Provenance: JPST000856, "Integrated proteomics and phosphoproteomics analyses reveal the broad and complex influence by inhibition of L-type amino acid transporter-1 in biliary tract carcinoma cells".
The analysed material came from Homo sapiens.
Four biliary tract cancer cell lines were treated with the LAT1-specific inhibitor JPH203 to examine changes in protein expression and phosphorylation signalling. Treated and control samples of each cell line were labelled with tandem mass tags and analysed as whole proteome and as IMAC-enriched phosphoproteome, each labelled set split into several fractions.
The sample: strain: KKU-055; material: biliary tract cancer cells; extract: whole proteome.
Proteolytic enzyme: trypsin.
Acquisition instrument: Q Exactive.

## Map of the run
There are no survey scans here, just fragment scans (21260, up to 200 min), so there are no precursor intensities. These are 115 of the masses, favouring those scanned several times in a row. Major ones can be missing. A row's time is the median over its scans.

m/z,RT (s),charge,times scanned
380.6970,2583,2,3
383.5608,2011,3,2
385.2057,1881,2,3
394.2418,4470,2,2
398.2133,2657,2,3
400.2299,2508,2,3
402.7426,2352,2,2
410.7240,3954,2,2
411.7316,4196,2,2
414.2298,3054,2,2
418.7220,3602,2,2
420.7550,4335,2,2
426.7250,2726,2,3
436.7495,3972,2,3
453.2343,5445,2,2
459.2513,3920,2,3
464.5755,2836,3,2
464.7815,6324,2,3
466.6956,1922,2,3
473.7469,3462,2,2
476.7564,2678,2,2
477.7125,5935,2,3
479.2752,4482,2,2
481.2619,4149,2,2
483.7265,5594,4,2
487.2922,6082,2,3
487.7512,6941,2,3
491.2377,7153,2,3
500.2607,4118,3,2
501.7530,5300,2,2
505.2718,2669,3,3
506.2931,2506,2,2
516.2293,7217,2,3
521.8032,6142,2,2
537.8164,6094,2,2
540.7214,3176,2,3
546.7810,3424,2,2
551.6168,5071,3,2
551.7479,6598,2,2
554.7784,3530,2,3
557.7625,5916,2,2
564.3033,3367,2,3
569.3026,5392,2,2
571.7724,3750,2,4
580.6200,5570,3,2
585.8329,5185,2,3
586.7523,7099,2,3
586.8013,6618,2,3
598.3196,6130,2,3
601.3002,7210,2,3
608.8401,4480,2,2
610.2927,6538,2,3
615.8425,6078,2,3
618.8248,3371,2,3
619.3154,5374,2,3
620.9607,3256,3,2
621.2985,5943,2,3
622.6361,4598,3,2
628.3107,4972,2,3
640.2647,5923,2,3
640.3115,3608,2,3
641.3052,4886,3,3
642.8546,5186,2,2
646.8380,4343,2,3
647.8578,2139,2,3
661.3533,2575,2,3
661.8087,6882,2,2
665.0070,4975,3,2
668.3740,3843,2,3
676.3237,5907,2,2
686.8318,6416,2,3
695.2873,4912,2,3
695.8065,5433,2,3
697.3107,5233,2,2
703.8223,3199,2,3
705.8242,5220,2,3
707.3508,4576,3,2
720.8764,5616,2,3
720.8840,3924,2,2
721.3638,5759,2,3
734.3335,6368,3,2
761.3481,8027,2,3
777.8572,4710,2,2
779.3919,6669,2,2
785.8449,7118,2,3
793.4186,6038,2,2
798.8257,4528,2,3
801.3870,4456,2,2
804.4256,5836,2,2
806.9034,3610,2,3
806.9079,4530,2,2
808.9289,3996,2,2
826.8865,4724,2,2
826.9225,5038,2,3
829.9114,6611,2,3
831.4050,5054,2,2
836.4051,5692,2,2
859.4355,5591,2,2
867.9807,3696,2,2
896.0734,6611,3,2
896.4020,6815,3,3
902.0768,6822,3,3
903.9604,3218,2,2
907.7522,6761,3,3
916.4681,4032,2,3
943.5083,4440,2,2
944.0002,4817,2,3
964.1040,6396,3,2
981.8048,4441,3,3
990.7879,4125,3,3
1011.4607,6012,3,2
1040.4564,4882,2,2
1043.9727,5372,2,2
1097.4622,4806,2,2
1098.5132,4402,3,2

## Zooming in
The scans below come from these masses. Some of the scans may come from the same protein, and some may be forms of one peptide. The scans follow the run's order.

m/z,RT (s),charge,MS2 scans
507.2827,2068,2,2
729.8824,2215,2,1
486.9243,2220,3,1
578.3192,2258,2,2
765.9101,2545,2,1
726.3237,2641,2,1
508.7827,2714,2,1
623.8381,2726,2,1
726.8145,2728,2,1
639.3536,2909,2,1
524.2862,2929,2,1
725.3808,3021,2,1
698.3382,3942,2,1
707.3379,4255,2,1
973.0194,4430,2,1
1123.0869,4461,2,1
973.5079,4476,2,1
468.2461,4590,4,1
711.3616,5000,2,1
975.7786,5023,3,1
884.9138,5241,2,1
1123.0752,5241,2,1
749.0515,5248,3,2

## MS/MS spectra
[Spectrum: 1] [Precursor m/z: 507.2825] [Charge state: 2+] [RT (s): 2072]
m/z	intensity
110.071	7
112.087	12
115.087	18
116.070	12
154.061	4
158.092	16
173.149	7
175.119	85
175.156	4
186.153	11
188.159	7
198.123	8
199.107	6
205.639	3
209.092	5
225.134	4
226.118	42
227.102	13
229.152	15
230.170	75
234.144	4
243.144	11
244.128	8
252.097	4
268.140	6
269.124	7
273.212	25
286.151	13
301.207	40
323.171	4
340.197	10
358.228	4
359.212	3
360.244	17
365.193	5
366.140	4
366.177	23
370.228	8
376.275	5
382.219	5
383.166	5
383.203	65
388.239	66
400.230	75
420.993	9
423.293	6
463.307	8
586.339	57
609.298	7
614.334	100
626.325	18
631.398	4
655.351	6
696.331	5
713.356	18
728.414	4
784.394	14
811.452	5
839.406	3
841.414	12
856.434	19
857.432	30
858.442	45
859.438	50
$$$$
Match: (+229.16)-ASPEPQR
Certainty: very likely, 90%
Fragment ions: 112.087 [immonium R-NH3] | 158.092 [y(1)-NH3] | 175.119 [y(1)] | 198.123 [internal PQ-CO] | 199.107 [internal PE-CO] | 209.092 [internal PE-H2O] | 226.118 [internal PQ] | 227.102 [internal PE] | 230.170 [whole tag] | 273.212 [a(1)] | 286.151 [y(2)-NH3] | 301.207 [b(1)] | 360.244 [a(2)] | 370.228 [b(2)-H2O] | 382.219 [y(3)-H2O] | 383.203 [y(3)-NH3] | 388.239 [b(2)] | 400.230 [y(3)] | 586.339 [a(4)] | 609.298 [y(5)-NH3] | 614.334 [b(4)] | 626.325 [y(5)] | 696.331 [y(6)-NH3] | 713.356 [y(6)]

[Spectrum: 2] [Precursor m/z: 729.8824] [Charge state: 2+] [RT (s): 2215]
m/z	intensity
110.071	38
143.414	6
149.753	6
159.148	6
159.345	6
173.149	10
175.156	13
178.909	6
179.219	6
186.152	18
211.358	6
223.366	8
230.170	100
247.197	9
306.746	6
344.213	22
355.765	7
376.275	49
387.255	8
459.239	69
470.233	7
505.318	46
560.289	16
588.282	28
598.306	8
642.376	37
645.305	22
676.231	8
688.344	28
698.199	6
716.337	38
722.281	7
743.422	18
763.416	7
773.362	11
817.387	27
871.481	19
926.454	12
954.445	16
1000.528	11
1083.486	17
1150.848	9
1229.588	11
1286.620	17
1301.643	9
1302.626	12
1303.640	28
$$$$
Match: (+229.16)-NDEGATHEK(+229.16)
Certainty: near certain, 99%
Fragment ions: 110.071 [immonium H] | 230.170 [whole tag] | 344.213 [b(1)] | 376.275 [y(1)] | 459.239 [b(2)] | 505.318 [y(2)] | 560.289 [a(3)] | 588.282 [b(3)] | 642.376 [y(3)] | 645.305 [b(4)] | 688.344 [a(5)] | 716.337 [b(5)] | 743.422 [y(4)] | 817.387 [b(6)] | 871.481 [y(6)] | 926.454 [a(7)] | 954.445 [b(7)] | 1000.528 [y(7)] | 1083.486 [b(8)]

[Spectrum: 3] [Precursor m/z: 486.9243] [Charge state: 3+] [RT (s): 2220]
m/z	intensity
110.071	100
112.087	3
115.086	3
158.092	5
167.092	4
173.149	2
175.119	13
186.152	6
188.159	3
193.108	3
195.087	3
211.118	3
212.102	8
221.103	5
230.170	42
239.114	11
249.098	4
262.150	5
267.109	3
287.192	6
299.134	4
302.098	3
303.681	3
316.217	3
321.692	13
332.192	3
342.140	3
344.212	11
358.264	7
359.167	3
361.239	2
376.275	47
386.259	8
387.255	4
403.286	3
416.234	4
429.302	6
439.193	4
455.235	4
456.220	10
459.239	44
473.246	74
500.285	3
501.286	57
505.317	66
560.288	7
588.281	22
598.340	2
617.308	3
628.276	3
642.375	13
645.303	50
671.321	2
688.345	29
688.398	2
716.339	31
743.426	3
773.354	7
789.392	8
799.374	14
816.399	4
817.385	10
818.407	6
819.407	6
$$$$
The same neutral mass as scan 2, at another charge and at about the same time. Shared peaks include scan 2's b(3), b(4), b(5), b(6), y(1), y(2), y(3) and y(4).
Match: (+229.16)-NDEGATHEK(+229.16)
Certainty: near certain, 99%
Fragment ions: 110.071 [immonium H] | 211.118 [internal TH-CO] | 221.103 [internal TH-H2O] | 230.170 [whole tag] | 239.114 [internal TH] | 249.098 [internal HE-H2O] | 267.109 [internal HE] | 302.098 [internal DEG] | 316.217 [a(1)] | 321.692 [y(3)++] | 344.212 [b(1)] | 358.264 [y(1)-H2O] | 376.275 [y(1)] | 439.193 [internal ATHE] | 459.239 [b(2)] | 505.317 [y(2)] | 560.288 [a(3)] | 588.281 [b(3)] | 617.308 [a(4)] | 628.276 [b(4)-NH3] | 642.375 [y(3)] | 645.303 [b(4)] | 688.345 [a(5)] | 716.339 [b(5)] | 743.426 [y(4)] | 789.392 [a(6)] | 799.374 [b(6)-H2O] | 817.385 [b(6)]

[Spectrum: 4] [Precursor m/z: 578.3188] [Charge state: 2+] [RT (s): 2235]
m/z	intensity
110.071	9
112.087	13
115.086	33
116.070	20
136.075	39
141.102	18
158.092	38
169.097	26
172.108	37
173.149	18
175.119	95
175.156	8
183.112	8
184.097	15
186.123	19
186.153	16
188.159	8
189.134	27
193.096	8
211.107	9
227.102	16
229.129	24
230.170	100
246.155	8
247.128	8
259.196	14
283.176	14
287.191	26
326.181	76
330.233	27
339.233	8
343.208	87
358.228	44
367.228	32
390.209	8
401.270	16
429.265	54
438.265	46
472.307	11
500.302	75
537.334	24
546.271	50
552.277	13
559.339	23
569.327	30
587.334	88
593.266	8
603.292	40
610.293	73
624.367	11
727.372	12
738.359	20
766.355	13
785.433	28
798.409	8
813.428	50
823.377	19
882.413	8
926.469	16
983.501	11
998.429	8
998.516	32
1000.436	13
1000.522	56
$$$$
Match: (+229.16)-GAAASPEPAR
Certainty: near certain, 99%
Fragment ions: 112.087 [immonium R-NH3] | 141.102 [internal PA-CO] | 158.092 [y(1)-NH3] | 169.097 [internal PA] | 175.119 [y(1)] | 227.102 [internal PE] | 229.129 [y(2)-NH3] | 230.170 [whole tag] | 246.155 [y(2)] | 259.196 [a(1)] | 287.191 [b(1)] | 326.181 [y(3)-NH3] | 330.233 [a(2)] | 343.208 [y(3)] | 358.228 [b(2)] | 401.270 [a(3)] | 429.265 [b(3)] | 472.307 [a(4)] | 500.302 [b(4)] | 552.277 [y(5)-NH3] | 559.339 [a(5)] | 569.327 [b(5)-H2O] | 587.334 [b(5)] | 727.372 [y(7)] | 785.433 [a(7)] | 798.409 [y(8)] | 813.428 [b(7)]

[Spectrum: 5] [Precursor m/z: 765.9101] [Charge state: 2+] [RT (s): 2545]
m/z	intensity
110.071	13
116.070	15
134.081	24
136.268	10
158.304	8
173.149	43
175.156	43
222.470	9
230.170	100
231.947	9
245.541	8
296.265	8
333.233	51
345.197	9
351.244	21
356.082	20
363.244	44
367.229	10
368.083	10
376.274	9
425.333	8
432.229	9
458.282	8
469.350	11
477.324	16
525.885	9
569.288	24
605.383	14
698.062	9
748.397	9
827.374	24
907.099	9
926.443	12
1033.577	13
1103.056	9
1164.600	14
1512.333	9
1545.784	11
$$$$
Match: (+229.16)-HSDEEVQTK(+229.16)
Certainty: near certain, 99%
Fragment ions: 110.071 [immonium H] | 230.170 [whole tag] | 367.229 [b(1)] | 376.274 [y(1)] | 477.324 [y(2)] | 569.288 [b(3)] | 605.383 [y(3)] | 827.374 [b(5)] | 926.443 [b(6)] | 1164.600 [y(8)]

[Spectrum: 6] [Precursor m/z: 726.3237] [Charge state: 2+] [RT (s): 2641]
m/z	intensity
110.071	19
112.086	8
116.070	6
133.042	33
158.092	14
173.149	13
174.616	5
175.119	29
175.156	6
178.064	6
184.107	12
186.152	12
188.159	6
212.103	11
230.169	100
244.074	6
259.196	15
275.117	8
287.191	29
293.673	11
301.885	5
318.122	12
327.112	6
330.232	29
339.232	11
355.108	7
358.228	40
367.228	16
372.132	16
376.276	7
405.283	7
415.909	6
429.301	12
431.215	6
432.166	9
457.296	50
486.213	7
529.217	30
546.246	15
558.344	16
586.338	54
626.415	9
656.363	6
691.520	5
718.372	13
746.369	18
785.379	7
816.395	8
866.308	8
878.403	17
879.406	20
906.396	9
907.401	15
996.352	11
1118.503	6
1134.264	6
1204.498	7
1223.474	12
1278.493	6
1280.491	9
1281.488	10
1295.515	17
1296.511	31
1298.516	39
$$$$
Match: (+229.16)-GAVEC(+57.02)C(+57.02)PNC(+57.02)R
Certainty: near certain, 99%
Fragment ions: 112.086 [immonium R-NH3] | 133.042 [immonium C(cam)] | 158.092 [y(1)-NH3] | 175.119 [y(1)] | 230.169 [whole tag] | 259.196 [a(1)] | 287.191 [b(1)] | 318.122 [y(2)-NH3] | 330.232 [a(2)] | 358.228 [b(2)] | 372.132 [internal C(+57.02)PN] | 429.301 [a(3)] | 432.166 [y(3)-NH3] | 457.296 [b(3)] | 529.217 [y(4)-NH3] | 546.246 [y(4)] | 558.344 [a(4)] | 586.338 [b(4)] | 718.372 [a(5)] | 746.369 [b(5)] | 866.308 [y(6)] | 878.403 [a(6)] | 906.396 [b(6)]

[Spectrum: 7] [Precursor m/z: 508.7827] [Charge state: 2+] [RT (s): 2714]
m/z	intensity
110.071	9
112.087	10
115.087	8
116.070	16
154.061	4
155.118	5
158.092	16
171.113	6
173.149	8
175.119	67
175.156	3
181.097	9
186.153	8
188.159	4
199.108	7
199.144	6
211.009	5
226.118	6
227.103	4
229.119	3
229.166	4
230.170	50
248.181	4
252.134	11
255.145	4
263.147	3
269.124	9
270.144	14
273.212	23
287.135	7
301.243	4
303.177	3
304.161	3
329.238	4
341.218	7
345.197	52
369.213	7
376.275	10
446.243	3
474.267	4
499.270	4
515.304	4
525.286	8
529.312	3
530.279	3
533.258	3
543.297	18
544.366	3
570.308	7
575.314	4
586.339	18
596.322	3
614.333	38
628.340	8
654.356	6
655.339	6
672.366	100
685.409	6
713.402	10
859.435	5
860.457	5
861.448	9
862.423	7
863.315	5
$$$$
Match: (+229.16)-DPTAVER
Certainty: near certain, 99%
Fragment ions: 112.087 [immonium R-NH3] | 158.092 [y(1)-NH3] | 171.113 [internal AV] | 175.119 [y(1)] | 181.097 [internal PT-H2O] | 199.108 [internal PT] | 229.119 [internal VE] | 230.170 [whole tag] | 252.134 [internal PTA-H2O] | 270.144 [internal PTA] | 287.135 [y(2)-NH3] | 304.161 [y(2)] | 345.197 [b(1)] | 369.213 [internal PTAV] | 474.267 [y(4)] | 515.304 [a(3)] | 525.286 [b(3)-H2O] | 543.297 [b(3)] | 575.314 [y(5)] | 586.339 [a(4)] | 596.322 [b(4)-H2O] | 614.333 [b(4)] | 654.356 [y(6)-H2O] | 655.339 [y(6)-NH3] | 672.366 [y(6)] | 685.409 [a(5)] | 713.402 [b(5)]

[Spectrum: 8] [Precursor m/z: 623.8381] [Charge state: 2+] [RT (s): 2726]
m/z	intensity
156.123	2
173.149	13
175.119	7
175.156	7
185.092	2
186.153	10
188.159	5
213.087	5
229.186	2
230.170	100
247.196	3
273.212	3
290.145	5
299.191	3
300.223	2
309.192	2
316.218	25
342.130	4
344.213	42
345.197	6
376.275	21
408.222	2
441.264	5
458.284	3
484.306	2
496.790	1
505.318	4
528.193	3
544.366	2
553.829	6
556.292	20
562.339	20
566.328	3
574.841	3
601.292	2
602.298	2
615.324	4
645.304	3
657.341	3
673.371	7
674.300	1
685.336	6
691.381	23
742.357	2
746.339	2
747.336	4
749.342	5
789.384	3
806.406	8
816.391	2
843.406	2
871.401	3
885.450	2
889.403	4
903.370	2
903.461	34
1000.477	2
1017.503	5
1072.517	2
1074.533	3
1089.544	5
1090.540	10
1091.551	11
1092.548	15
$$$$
Match: (+229.16)-NPDEGEK(+229.16)
Certainty: toss-up, 60%
Other possibilities: (+229.16)-NPN(+0.98)EGEK(+229.16) [long shot, 25%]
Fragment ions (first sequence): 185.092 [internal PD-CO] | 213.087 [internal PD] | 230.170 [whole tag] | 316.218 [a(1)] | 342.130 [internal PDE] | 344.213 [b(1)] | 376.275 [y(1)] | 441.264 [b(2)] | 505.318 [y(2)] | 528.193 [internal PDEGE] | 556.292 [b(3)] | 562.339 [y(3)] | 615.324 [precursor-NH3++] | 657.341 [a(4)] | 673.371 [y(4)-H2O] | 685.336 [b(4)] | 691.381 [y(4)] | 742.357 [b(5)] | 789.384 [y(5)-NH3] | 806.406 [y(5)] | 843.406 [a(6)] | 871.401 [b(6)] | 885.450 [y(6)-H2O] | 903.461 [y(6)]

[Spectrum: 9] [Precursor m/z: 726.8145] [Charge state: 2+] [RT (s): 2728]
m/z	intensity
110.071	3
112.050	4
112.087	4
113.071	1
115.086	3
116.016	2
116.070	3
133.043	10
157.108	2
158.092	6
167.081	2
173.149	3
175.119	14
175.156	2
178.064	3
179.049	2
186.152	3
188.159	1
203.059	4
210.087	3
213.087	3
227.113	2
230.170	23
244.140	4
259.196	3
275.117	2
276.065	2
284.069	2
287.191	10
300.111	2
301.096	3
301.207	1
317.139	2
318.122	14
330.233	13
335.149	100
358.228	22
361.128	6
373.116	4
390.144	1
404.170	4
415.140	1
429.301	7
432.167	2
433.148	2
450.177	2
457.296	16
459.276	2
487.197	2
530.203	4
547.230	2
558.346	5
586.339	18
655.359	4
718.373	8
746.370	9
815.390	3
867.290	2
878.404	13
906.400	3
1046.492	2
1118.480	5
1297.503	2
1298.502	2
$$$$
Relative to scan 6, this peptide measures about 0.98 Da heavier. Recurring here: that scan's b(1), b(2), b(3), b(4), b(5), b(6) and y(1). Moved by the same mass: that scan's y(4) to 547.230, y(6) to 867.290.
Match: (+229.16)-GAVEC(+57.02)C(+57.02)PN(+0.98)C(+57.02)R
Certainty: near certain, 99%
Fragment ions: 112.087 [immonium R-NH3] | 133.043 [immonium C(cam)] | 157.108 [y(1)-H2O] | 158.092 [y(1)-NH3] | 175.119 [y(1)] | 213.087 [internal PN(+0.98)] | 230.170 [whole tag] | 259.196 [a(1)] | 276.065 [internal N(+0.98)C(+57.02)] | 287.191 [b(1)] | 317.139 [y(2)-H2O] | 318.122 [y(2)-NH3] | 330.233 [a(2)] | 335.149 [y(2)] | 358.228 [b(2)] | 373.116 [internal C(+57.02)PN(+0.98)] | 429.301 [a(3)] | 432.167 [y(3)-H2O] | 433.148 [y(3)-NH3] | 450.177 [y(3)] | 457.296 [b(3)] | 530.203 [y(4)-NH3] | 547.230 [y(4)] | 558.346 [a(4)] | 586.339 [b(4)] | 718.373 [a(5)] | 746.370 [b(5)] | 867.290 [y(6)] | 878.404 [a(6)] | 906.400 [b(6)] | 1118.480 [b(8)]

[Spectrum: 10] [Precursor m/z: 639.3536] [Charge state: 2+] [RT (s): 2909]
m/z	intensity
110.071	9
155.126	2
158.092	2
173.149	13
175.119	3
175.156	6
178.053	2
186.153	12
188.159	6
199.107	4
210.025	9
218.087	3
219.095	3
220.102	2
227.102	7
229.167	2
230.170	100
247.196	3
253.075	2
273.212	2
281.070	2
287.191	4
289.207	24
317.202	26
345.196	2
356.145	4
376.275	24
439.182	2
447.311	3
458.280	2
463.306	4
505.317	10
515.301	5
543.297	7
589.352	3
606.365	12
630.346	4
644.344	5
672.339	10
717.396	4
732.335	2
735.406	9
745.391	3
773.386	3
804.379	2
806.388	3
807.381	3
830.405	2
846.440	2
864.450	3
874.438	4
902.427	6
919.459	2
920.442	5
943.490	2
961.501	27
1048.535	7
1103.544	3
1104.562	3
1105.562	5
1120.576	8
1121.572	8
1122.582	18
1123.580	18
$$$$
Match: (+229.16)-SPEETEK(+229.16)
Certainty: near certain, 99%
Fragment ions: 230.170 [whole tag] | 289.207 [a(1)] | 317.202 [b(1)] | 356.145 [internal PEE] | 376.275 [y(1)] | 505.317 [y(2)] | 515.301 [a(3)] | 543.297 [b(3)] | 606.365 [y(3)] | 630.346 [precursor-H2O++] | 644.344 [a(4)] | 672.339 [b(4)] | 717.396 [y(4)-H2O] | 735.406 [y(4)] | 745.391 [a(5)] | 773.386 [b(5)] | 846.440 [y(5)-H2O] | 864.450 [y(5)] | 874.438 [a(6)] | 902.427 [b(6)] | 943.490 [y(6)-H2O] | 961.501 [y(6)]

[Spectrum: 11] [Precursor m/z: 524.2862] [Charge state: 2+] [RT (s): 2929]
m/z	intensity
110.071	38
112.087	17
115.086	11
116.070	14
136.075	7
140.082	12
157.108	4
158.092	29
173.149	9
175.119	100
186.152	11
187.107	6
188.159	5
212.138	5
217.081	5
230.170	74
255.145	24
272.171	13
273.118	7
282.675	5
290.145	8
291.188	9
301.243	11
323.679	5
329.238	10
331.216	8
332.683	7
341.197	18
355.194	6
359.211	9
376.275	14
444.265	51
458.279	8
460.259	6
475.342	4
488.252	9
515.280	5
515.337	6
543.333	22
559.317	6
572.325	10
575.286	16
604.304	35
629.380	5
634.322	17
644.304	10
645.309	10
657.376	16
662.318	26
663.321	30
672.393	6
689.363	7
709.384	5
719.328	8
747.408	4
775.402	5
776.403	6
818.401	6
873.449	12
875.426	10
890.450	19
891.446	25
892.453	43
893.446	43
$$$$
Match: (+229.16)-VDVNTDR
Certainty: very likely, 85%
Fragment ions: 112.087 [immonium R-NH3] | 157.108 [y(1)-H2O] | 158.092 [y(1)-NH3] | 175.119 [y(1)] | 230.170 [whole tag] | 273.118 [y(2)-NH3] | 290.145 [y(2)] | 301.243 [a(1)] | 329.238 [b(1)] | 444.265 [b(2)] | 515.280 [precursor-H2O++] | 515.337 [a(3)] | 543.333 [b(3)] | 604.304 [y(5)] | 629.380 [a(4)] | 657.376 [b(4)] | 719.328 [y(6)] | 873.449 [b(6)]

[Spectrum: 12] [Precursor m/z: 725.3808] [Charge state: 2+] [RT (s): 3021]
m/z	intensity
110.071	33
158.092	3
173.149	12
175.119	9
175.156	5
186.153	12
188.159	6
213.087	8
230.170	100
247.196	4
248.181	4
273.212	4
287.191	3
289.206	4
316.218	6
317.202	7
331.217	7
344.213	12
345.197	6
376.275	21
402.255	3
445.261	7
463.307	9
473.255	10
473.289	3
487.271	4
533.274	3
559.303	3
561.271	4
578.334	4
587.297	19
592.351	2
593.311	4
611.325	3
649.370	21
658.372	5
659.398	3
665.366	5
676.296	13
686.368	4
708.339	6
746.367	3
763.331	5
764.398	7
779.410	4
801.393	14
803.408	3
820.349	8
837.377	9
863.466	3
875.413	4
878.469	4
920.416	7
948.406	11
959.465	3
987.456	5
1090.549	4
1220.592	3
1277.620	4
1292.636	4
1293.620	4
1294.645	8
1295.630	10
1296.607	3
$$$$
Match: (+229.16)-NENVN(+0.98)GESK(+229.16)
Certainty: near certain, 99%
Fragment ions: 230.170 [whole tag] | 316.218 [a(1)] | 344.213 [b(1)] | 376.275 [y(1)] | 445.261 [a(2)] | 463.307 [y(2)] | 473.255 [b(2)] | 559.303 [a(3)] | 587.297 [b(3)] | 592.351 [y(3)] | 649.370 [y(4)] | 658.372 [a(4)] | 686.368 [b(4)] | 764.398 [y(5)] | 801.393 [b(5)] | 863.466 [y(6)] | 959.465 [a(7)] | 987.456 [b(7)]

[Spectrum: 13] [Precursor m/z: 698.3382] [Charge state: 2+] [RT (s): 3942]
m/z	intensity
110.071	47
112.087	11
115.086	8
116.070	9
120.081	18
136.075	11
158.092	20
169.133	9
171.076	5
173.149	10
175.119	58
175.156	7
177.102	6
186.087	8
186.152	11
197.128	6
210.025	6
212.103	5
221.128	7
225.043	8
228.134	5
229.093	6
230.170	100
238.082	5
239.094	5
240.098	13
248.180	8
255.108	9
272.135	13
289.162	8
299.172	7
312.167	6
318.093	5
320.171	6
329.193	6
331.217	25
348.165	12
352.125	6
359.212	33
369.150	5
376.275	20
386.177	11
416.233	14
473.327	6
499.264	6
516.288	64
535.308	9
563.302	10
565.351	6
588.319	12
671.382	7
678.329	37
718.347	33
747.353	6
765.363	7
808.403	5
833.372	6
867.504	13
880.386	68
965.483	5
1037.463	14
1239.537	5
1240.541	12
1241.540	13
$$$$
Match: (+229.16)-EGFDSDINNR
Certainty: near certain, 99%
Fragment ions: 112.087 [immonium R-NH3] | 120.081 [immonium F] | 158.092 [y(1)-NH3] | 175.119 [y(1)] | 228.134 [internal IN] | 229.093 [internal NN] | 230.170 [whole tag] | 272.135 [y(2)-NH3] | 289.162 [y(2)] | 318.093 [internal DSD] | 331.217 [a(1)] | 359.212 [b(1)] | 386.177 [y(3)-NH3] | 416.233 [b(2)] | 499.264 [y(4)-NH3] | 516.288 [y(4)] | 535.308 [a(3)] | 563.302 [b(3)] | 678.329 [b(4)] | 718.347 [y(6)] | 747.353 [b(5)-H2O] | 765.363 [b(5)] | 833.372 [y(7)] | 880.386 [b(6)] | 1037.463 [y(9)]

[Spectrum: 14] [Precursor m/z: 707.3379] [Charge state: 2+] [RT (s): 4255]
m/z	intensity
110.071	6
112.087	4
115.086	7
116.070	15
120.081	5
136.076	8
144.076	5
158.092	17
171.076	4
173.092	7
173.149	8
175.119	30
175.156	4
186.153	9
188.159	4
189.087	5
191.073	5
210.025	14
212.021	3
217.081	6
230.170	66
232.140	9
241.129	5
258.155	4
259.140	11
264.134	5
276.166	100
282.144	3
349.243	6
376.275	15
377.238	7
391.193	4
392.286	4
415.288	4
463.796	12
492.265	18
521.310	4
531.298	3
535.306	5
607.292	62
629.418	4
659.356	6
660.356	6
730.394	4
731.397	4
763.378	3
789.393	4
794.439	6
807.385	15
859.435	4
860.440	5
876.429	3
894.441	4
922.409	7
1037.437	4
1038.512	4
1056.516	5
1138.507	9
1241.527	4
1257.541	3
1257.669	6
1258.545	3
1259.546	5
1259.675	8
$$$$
Match: (+229.16)-FDDVTSEDTR
Certainty: near certain, 99%
Fragment ions: 112.087 [immonium R-NH3] | 120.081 [immonium F] | 158.092 [y(1)-NH3] | 171.076 [internal TS-H2O] | 175.119 [y(1)] | 189.087 [internal TS] | 217.081 [internal SE] | 230.170 [whole tag] | 258.155 [y(2)-H2O] | 259.140 [y(2)-NH3] | 276.166 [y(2)] | 349.243 [a(1)] | 377.238 [b(1)] | 391.193 [y(3)] | 492.265 [b(2)] | 607.292 [b(3)] | 789.393 [b(5)-H2O] | 807.385 [y(7)] | 876.429 [b(6)-H2O] | 894.441 [b(6)] | 922.409 [y(8)] | 1037.437 [y(9)] | 1138.507 [b(8)]

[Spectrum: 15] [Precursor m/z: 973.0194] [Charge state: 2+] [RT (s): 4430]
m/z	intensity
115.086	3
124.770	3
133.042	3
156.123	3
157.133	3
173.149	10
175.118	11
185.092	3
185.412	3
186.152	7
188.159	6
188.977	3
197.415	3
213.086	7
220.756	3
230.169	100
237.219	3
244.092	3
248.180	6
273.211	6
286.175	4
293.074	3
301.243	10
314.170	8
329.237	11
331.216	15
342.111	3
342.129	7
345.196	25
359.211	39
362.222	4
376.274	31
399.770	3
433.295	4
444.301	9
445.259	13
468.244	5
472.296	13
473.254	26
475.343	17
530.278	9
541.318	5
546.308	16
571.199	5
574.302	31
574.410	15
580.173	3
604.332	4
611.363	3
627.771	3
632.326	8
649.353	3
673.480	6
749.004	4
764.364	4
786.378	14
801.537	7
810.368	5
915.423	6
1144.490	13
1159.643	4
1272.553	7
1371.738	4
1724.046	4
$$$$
Match: (+229.16)-DQTPDENDQVVVK(+229.16)
Certainty: near certain, 99%
Fragment ions: 230.169 [whole tag] | 342.129 [internal PDE] | 345.196 [b(1)] | 376.274 [y(1)] | 445.259 [a(2)] | 473.254 [b(2)] | 475.343 [y(2)] | 546.308 [a(3)] | 571.199 [internal PDEND] | 574.302 [b(3)] | 574.410 [y(3)] | 673.480 [y(4)] | 786.378 [b(5)] | 801.537 [y(5)] | 915.423 [b(6)] | 1144.490 [b(8)] | 1159.643 [y(8)] | 1272.553 [b(9)] | 1371.738 [y(10)]

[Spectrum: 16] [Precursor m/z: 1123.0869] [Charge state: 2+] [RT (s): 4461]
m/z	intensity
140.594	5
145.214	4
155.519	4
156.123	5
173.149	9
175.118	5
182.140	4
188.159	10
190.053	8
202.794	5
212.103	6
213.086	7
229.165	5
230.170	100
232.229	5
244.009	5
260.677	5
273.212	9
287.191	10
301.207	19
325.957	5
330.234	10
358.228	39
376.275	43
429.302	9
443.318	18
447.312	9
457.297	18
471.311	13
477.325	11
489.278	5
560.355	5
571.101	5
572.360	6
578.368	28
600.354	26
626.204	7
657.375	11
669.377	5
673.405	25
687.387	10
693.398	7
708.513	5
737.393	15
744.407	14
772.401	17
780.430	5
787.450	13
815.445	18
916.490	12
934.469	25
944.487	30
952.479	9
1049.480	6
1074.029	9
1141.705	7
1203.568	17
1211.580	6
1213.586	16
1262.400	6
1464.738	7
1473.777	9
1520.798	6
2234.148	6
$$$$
Match: (+229.16)-GAVAEDGDELRTEPEAK(+229.16)
Certainty: near certain, 99%
Fragment ions: 230.170 [whole tag] | 287.191 [b(1)] | 330.234 [a(2)] | 358.228 [b(2)] | 376.275 [y(1)] | 429.302 [a(3)] | 447.312 [y(2)] | 457.297 [b(3)] | 657.375 [b(5)] | 673.405 [y(4)] | 737.393 [y(11)++] | 744.407 [a(6)] | 772.401 [b(6)] | 1473.777 [y(11)]

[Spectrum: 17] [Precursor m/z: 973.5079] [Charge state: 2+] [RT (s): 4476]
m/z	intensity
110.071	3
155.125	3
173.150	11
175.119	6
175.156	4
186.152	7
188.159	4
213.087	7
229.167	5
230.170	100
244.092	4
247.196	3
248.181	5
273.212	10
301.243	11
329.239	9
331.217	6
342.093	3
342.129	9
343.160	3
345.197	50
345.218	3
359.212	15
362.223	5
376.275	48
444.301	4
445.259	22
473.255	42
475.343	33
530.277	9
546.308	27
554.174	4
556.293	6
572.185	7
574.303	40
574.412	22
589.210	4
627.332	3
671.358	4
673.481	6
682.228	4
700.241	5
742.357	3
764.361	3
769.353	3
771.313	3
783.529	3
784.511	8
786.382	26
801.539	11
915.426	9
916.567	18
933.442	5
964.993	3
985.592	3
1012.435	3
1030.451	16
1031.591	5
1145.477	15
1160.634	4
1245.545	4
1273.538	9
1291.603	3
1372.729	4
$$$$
Against scan 15, this peptide measures about 0.98 Da heavier. Shared peaks include scan 15's b(3), b(5), b(6), y(1), y(2), y(3), y(4) and y(5). Moved by the same mass: that scan's b(8) to 1145.477, b(9) to 1273.538, y(8) to 1160.634.
Match: (+229.16)-DQTPDEN(+0.98)DQVVVK(+229.16)
Certainty: near certain, 99%
Fragment ions: 213.087 [internal PD] | 230.170 [whole tag] | 244.092 [internal DQ] | 342.129 [internal PDE] | 343.160 [internal DQV] | 345.197 [b(1)] | 376.275 [y(1)] | 445.259 [a(2)] | 473.255 [b(2)] | 475.343 [y(2)] | 546.308 [a(3)] | 556.293 [b(3)-H2O] | 572.185 [internal PDEN(+0.98)D] | 574.303 [b(3)] | 574.412 [y(3)] | 671.358 [b(4)] | 673.481 [y(4)] | 700.241 [internal PDEN(+0.98)DQ] | 769.353 [b(5)-NH3] | 784.511 [y(5)-NH3] | 786.382 [b(5)] | 801.539 [y(5)] | 915.426 [b(6)] | 916.567 [y(6)] | 964.993 [precursor-NH3++] | 1012.435 [b(7)-H2O] | 1030.451 [b(7)] | 1031.591 [y(7)] | 1145.477 [b(8)] | 1160.634 [y(8)] | 1245.545 [a(9)] | 1273.538 [b(9)]

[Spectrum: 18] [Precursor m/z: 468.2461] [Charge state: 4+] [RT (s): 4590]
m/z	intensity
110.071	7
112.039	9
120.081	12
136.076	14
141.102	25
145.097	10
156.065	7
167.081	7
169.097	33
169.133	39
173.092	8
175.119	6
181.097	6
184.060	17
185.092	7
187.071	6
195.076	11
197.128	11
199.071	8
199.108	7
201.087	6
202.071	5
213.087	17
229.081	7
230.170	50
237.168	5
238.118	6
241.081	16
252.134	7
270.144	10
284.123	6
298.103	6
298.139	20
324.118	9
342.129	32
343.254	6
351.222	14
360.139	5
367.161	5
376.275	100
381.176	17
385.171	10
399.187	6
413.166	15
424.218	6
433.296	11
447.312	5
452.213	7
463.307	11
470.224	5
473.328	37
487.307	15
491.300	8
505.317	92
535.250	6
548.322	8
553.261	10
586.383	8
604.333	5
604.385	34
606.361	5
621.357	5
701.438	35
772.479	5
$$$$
Match: (+42.01)-SETAPAETATPAPVEK(+229.16)
Certainty: very likely, 90%
Fragment ions: 230.170 [whole tag] | 241.081 [b(2)-H2O] | 252.134 [internal TAP-H2O] | 270.144 [internal TAP] | 298.139 [internal PAE] | 342.129 [b(3)-H2O] | 351.222 [y(4)++] | 360.139 [b(3)] | 376.275 [y(1)] | 399.187 [internal ETAP] | 413.166 [b(4)-H2O] | 470.224 [internal PAETA] | 487.307 [y(2)-H2O] | 505.317 [y(2)] | 604.385 [y(3)] | 701.438 [y(4)] | 772.479 [y(5)]

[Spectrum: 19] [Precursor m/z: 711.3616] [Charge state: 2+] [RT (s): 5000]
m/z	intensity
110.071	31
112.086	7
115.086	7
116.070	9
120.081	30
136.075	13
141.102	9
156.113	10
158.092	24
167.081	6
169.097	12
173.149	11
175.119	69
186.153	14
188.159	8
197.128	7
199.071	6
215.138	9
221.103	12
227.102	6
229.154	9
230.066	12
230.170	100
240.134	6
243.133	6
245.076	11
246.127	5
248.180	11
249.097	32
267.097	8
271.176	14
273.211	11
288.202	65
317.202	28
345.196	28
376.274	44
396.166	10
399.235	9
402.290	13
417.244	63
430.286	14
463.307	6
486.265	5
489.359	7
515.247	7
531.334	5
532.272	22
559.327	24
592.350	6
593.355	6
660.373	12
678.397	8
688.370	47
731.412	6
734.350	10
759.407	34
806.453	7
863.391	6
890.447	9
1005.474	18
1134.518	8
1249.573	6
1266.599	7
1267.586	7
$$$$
Match: (+229.16)-SIEEAMN(+0.98)EIR
Certainty: near certain, 99%
Fragment ions: 112.086 [immonium R-NH3] | 158.092 [y(1)-NH3] | 175.119 [y(1)] | 215.138 [internal IE-CO] | 230.170 [whole tag] | 243.133 [internal IE] | 245.076 [internal N(+0.98)E] | 271.176 [y(2)-NH3] | 288.202 [y(2)] | 317.202 [b(1)] | 399.235 [y(3)-H2O] | 402.290 [a(2)] | 417.244 [y(3)] | 430.286 [b(2)] | 515.247 [y(4)-NH3] | 531.334 [a(3)] | 532.272 [y(4)] | 559.327 [b(3)] | 660.373 [a(4)] | 688.370 [b(4)] | 731.412 [a(5)] | 734.350 [y(6)] | 759.407 [b(5)] | 863.391 [y(7)] | 890.447 [b(6)] | 1005.474 [b(7)] | 1134.518 [b(8)]

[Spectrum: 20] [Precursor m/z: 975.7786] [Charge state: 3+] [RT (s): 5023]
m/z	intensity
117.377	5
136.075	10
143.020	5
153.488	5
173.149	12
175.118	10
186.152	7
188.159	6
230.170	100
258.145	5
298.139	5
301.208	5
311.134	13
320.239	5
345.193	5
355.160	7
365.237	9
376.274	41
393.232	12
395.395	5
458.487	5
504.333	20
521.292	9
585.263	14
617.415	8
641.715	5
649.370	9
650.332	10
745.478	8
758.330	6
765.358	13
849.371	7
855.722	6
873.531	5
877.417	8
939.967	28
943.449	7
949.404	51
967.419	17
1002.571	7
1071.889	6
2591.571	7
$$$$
Match: (+229.16)-YQEDS(+79.97)DPERSDYEEQQLQK(+229.16)
Certainty: likely, 70%
Other possibilities: (+229.16)-YQEDSDPERS(+79.97)DYEEQQLQK(+229.16) [long shot, 20%]; (+229.16)-YQEDSDPERSDY(+79.97)EEQQLQK(+229.16) [long shot, 10%]
Fragment ions (first sequence): 136.075 [immonium Y] | 230.170 [whole tag] | 365.237 [a(1)] | 376.274 [y(1)] | 393.232 [b(1)] | 504.333 [y(2)] | 521.292 [b(2)] | 585.263 [internal PERSD] | 617.415 [y(3)] | 650.332 [b(3)] | 745.478 [y(4)] | 765.358 [b(4)] | 873.531 [y(5)] | 939.967 [y(13)++] | 949.404 [b(6)-H3PO4] | 1002.571 [y(6)]

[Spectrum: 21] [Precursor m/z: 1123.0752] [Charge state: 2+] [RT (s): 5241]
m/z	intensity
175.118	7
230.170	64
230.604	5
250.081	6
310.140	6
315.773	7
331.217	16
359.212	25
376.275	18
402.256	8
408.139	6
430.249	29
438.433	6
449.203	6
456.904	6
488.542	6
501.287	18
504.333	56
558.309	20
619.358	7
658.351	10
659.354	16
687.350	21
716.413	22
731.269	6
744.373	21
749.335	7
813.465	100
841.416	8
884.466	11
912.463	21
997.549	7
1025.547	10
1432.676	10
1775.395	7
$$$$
Match: (+229.16)-EAAGEGPALYEDPPDQK(+229.16)
Certainty: near certain, 99%
Fragment ions: 230.170 [whole tag] | 310.140 [internal DPP] | 331.217 [a(1)] | 359.212 [b(1)] | 376.275 [y(1)] | 402.256 [a(2)] | 408.139 [internal YED] | 430.249 [b(2)] | 501.287 [b(3)] | 504.333 [y(2)] | 558.309 [b(4)] | 619.358 [y(3)] | 659.354 [a(5)] | 687.350 [b(5)] | 716.413 [y(4)] | 744.373 [b(6)] | 813.465 [y(5)] | 884.466 [a(8)] | 912.463 [b(8)] | 997.549 [a(9)] | 1025.547 [b(9)] | 1432.676 [b(12)]

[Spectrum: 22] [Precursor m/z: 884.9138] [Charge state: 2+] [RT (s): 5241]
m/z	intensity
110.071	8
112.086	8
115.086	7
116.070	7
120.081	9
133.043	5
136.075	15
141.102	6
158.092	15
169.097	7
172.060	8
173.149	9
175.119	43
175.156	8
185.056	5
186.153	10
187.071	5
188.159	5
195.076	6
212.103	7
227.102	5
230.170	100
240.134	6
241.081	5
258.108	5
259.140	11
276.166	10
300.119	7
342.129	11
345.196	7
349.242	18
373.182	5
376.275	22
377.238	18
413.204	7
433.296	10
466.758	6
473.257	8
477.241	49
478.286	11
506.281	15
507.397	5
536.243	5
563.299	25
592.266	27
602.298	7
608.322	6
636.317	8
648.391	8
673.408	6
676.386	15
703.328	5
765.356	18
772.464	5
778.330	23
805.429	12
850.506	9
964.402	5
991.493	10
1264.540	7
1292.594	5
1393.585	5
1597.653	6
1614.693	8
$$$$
Match: (+229.16)-FEGLEADADDSNTR
Certainty: near certain, 99%
Fragment ions: 112.086 [immonium R-NH3] | 120.081 [immonium F] | 158.092 [y(1)-NH3] | 175.119 [y(1)] | 187.071 [internal EG] | 230.170 [whole tag] | 258.108 [internal ADA] | 259.140 [y(2)-NH3] | 276.166 [y(2)] | 349.242 [a(1)] | 373.182 [y(3)-NH3] | 377.238 [b(1)] | 477.241 [y(4)] | 478.286 [a(2)] | 506.281 [b(2)] | 563.299 [b(3)] | 592.266 [y(5)] | 648.391 [a(4)] | 676.386 [b(4)] | 778.330 [y(7)] | 805.429 [b(5)] | 964.402 [y(9)] | 991.493 [b(7)]

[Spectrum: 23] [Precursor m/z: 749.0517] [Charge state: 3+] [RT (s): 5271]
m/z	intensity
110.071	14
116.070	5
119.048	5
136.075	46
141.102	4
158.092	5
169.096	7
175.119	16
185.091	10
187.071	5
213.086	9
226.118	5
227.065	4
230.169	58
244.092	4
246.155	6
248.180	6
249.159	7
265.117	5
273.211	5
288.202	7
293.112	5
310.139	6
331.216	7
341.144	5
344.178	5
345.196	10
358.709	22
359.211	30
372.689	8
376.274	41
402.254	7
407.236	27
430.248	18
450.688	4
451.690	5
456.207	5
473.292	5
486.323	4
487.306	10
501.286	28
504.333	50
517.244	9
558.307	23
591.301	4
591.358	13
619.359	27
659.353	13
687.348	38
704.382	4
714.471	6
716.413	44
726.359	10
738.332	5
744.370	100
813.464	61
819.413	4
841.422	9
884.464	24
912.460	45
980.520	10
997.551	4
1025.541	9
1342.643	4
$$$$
Same neutral mass as scan 21, at another charge. The peaks in common include that scan's b(6), b(8), b(9), y(1), y(2), y(3), y(4) and y(5).
Match: (+229.16)-EAAGEGPALYEDPPDQK(+229.16)
Certainty: near certain, 99%
Fragment ions: 136.075 [immonium Y] | 141.102 [internal PA-CO] | 169.096 [internal PA] | 185.091 [internal DP-CO] | 187.071 [internal GE] | 213.086 [internal DP] | 226.118 [internal GPA] | 230.169 [whole tag] | 244.092 [internal DQ] | 265.117 [internal YE-CO] | 293.112 [internal YE] | 310.139 [internal DPP] | 331.216 [a(1)] | 341.144 [internal PDQ] | 358.709 [y(4)++] | 359.211 [b(1)] | 376.274 [y(1)] | 402.254 [a(2)] | 407.236 [y(5)++] | 430.248 [b(2)] | 473.292 [a(3)] | 486.323 [y(2)-H2O] | 487.306 [y(2)-NH3] | 501.286 [b(3)] | 504.333 [y(2)] | 558.307 [b(4)] | 619.359 [y(3)] | 659.353 [a(5)] | 687.348 [b(5)] | 716.413 [y(4)] | 726.359 [b(6)-H2O] | 744.370 [b(6)] | 813.464 [y(5)] | 841.422 [b(7)] | 884.464 [a(8)] | 912.460 [b(8)] | 997.551 [a(9)] | 1025.541 [b(9)]

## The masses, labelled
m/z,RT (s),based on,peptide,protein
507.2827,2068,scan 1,(+229.16)-ASPEPQR,BAG6
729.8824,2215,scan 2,(+229.16)-NDEGATHEK(+229.16),AP3D1
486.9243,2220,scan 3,(+229.16)-NDEGATHEK(+229.16),AP3D1
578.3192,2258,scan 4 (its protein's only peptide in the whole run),(+229.16)-GAAASPEPAR,MXRA7 (rests on one peptide)
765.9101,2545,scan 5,(+229.16)-HSDEEVQTK(+229.16),NIPBL
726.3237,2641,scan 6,(+229.16)-GAVEC(+57.02)C(+57.02)PNC(+57.02)R,DNAJA1
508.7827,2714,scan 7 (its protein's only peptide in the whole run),(+229.16)-DPTAVER,RUFY2 (rests on one peptide)
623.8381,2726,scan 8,(+229.16)-NPDEGEK(+229.16) (uncertain),-
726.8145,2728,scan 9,(+229.16)-GAVEC(+57.02)C(+57.02)PN(+0.98)C(+57.02)R,DNAJA1
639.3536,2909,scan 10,(+229.16)-SPEETEK(+229.16),BPTF
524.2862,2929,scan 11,(+229.16)-VDVNTDR,SDF4
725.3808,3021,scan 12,(+229.16)-NENVN(+0.98)GESK(+229.16),BPTF
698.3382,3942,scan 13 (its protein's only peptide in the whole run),(+229.16)-EGFDSDINNR,ELP5 (rests on one peptide)
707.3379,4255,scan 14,(+229.16)-FDDVTSEDTR,DHX33
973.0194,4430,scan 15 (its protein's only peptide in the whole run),(+229.16)-DQTPDENDQVVVK(+229.16),IGF2BP3 (rests on one peptide)
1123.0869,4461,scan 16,(+229.16)-GAVAEDGDELRTEPEAK(+229.16),APEX1
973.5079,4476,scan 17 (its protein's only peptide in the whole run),(+229.16)-DQTPDEN(+0.98)DQVVVK(+229.16),IGF2BP3 (rests on one peptide)
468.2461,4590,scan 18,(+42.01)-SETAPAETATPAPVEK(+229.16),H1-5
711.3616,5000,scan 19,(+229.16)-SIEEAMN(+0.98)EIR,SPAG7
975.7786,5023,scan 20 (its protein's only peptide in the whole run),(+229.16)-YQEDS(+79.97)DPERSDYEEQQLQK(+229.16) (site uncertain),ALKBH5 (rests on one peptide)
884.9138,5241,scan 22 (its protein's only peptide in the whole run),(+229.16)-FEGLEADADDSNTR,IQGAP3 (rests on one peptide)
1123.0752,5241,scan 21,(+229.16)-EAAGEGPALYEDPPDQK(+229.16),APEX1
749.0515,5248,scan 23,(+229.16)-EAAGEGPALYEDPPDQK(+229.16),APEX1

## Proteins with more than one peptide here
- Scans 10 and 12: 2 peptides of Nucleosome-remodeling factor subunit BPTF (BPTF, Q12830). These scans cover residues 572-578 and 1698-1706 of its 3046 residues.
- Scans 16, 21 and 23: 2 peptides of DNA repair nuclease/redox regulator APEX1 (APEX1, P27695). These scans cover residues 8-24 and 36-52 of its 318 residues.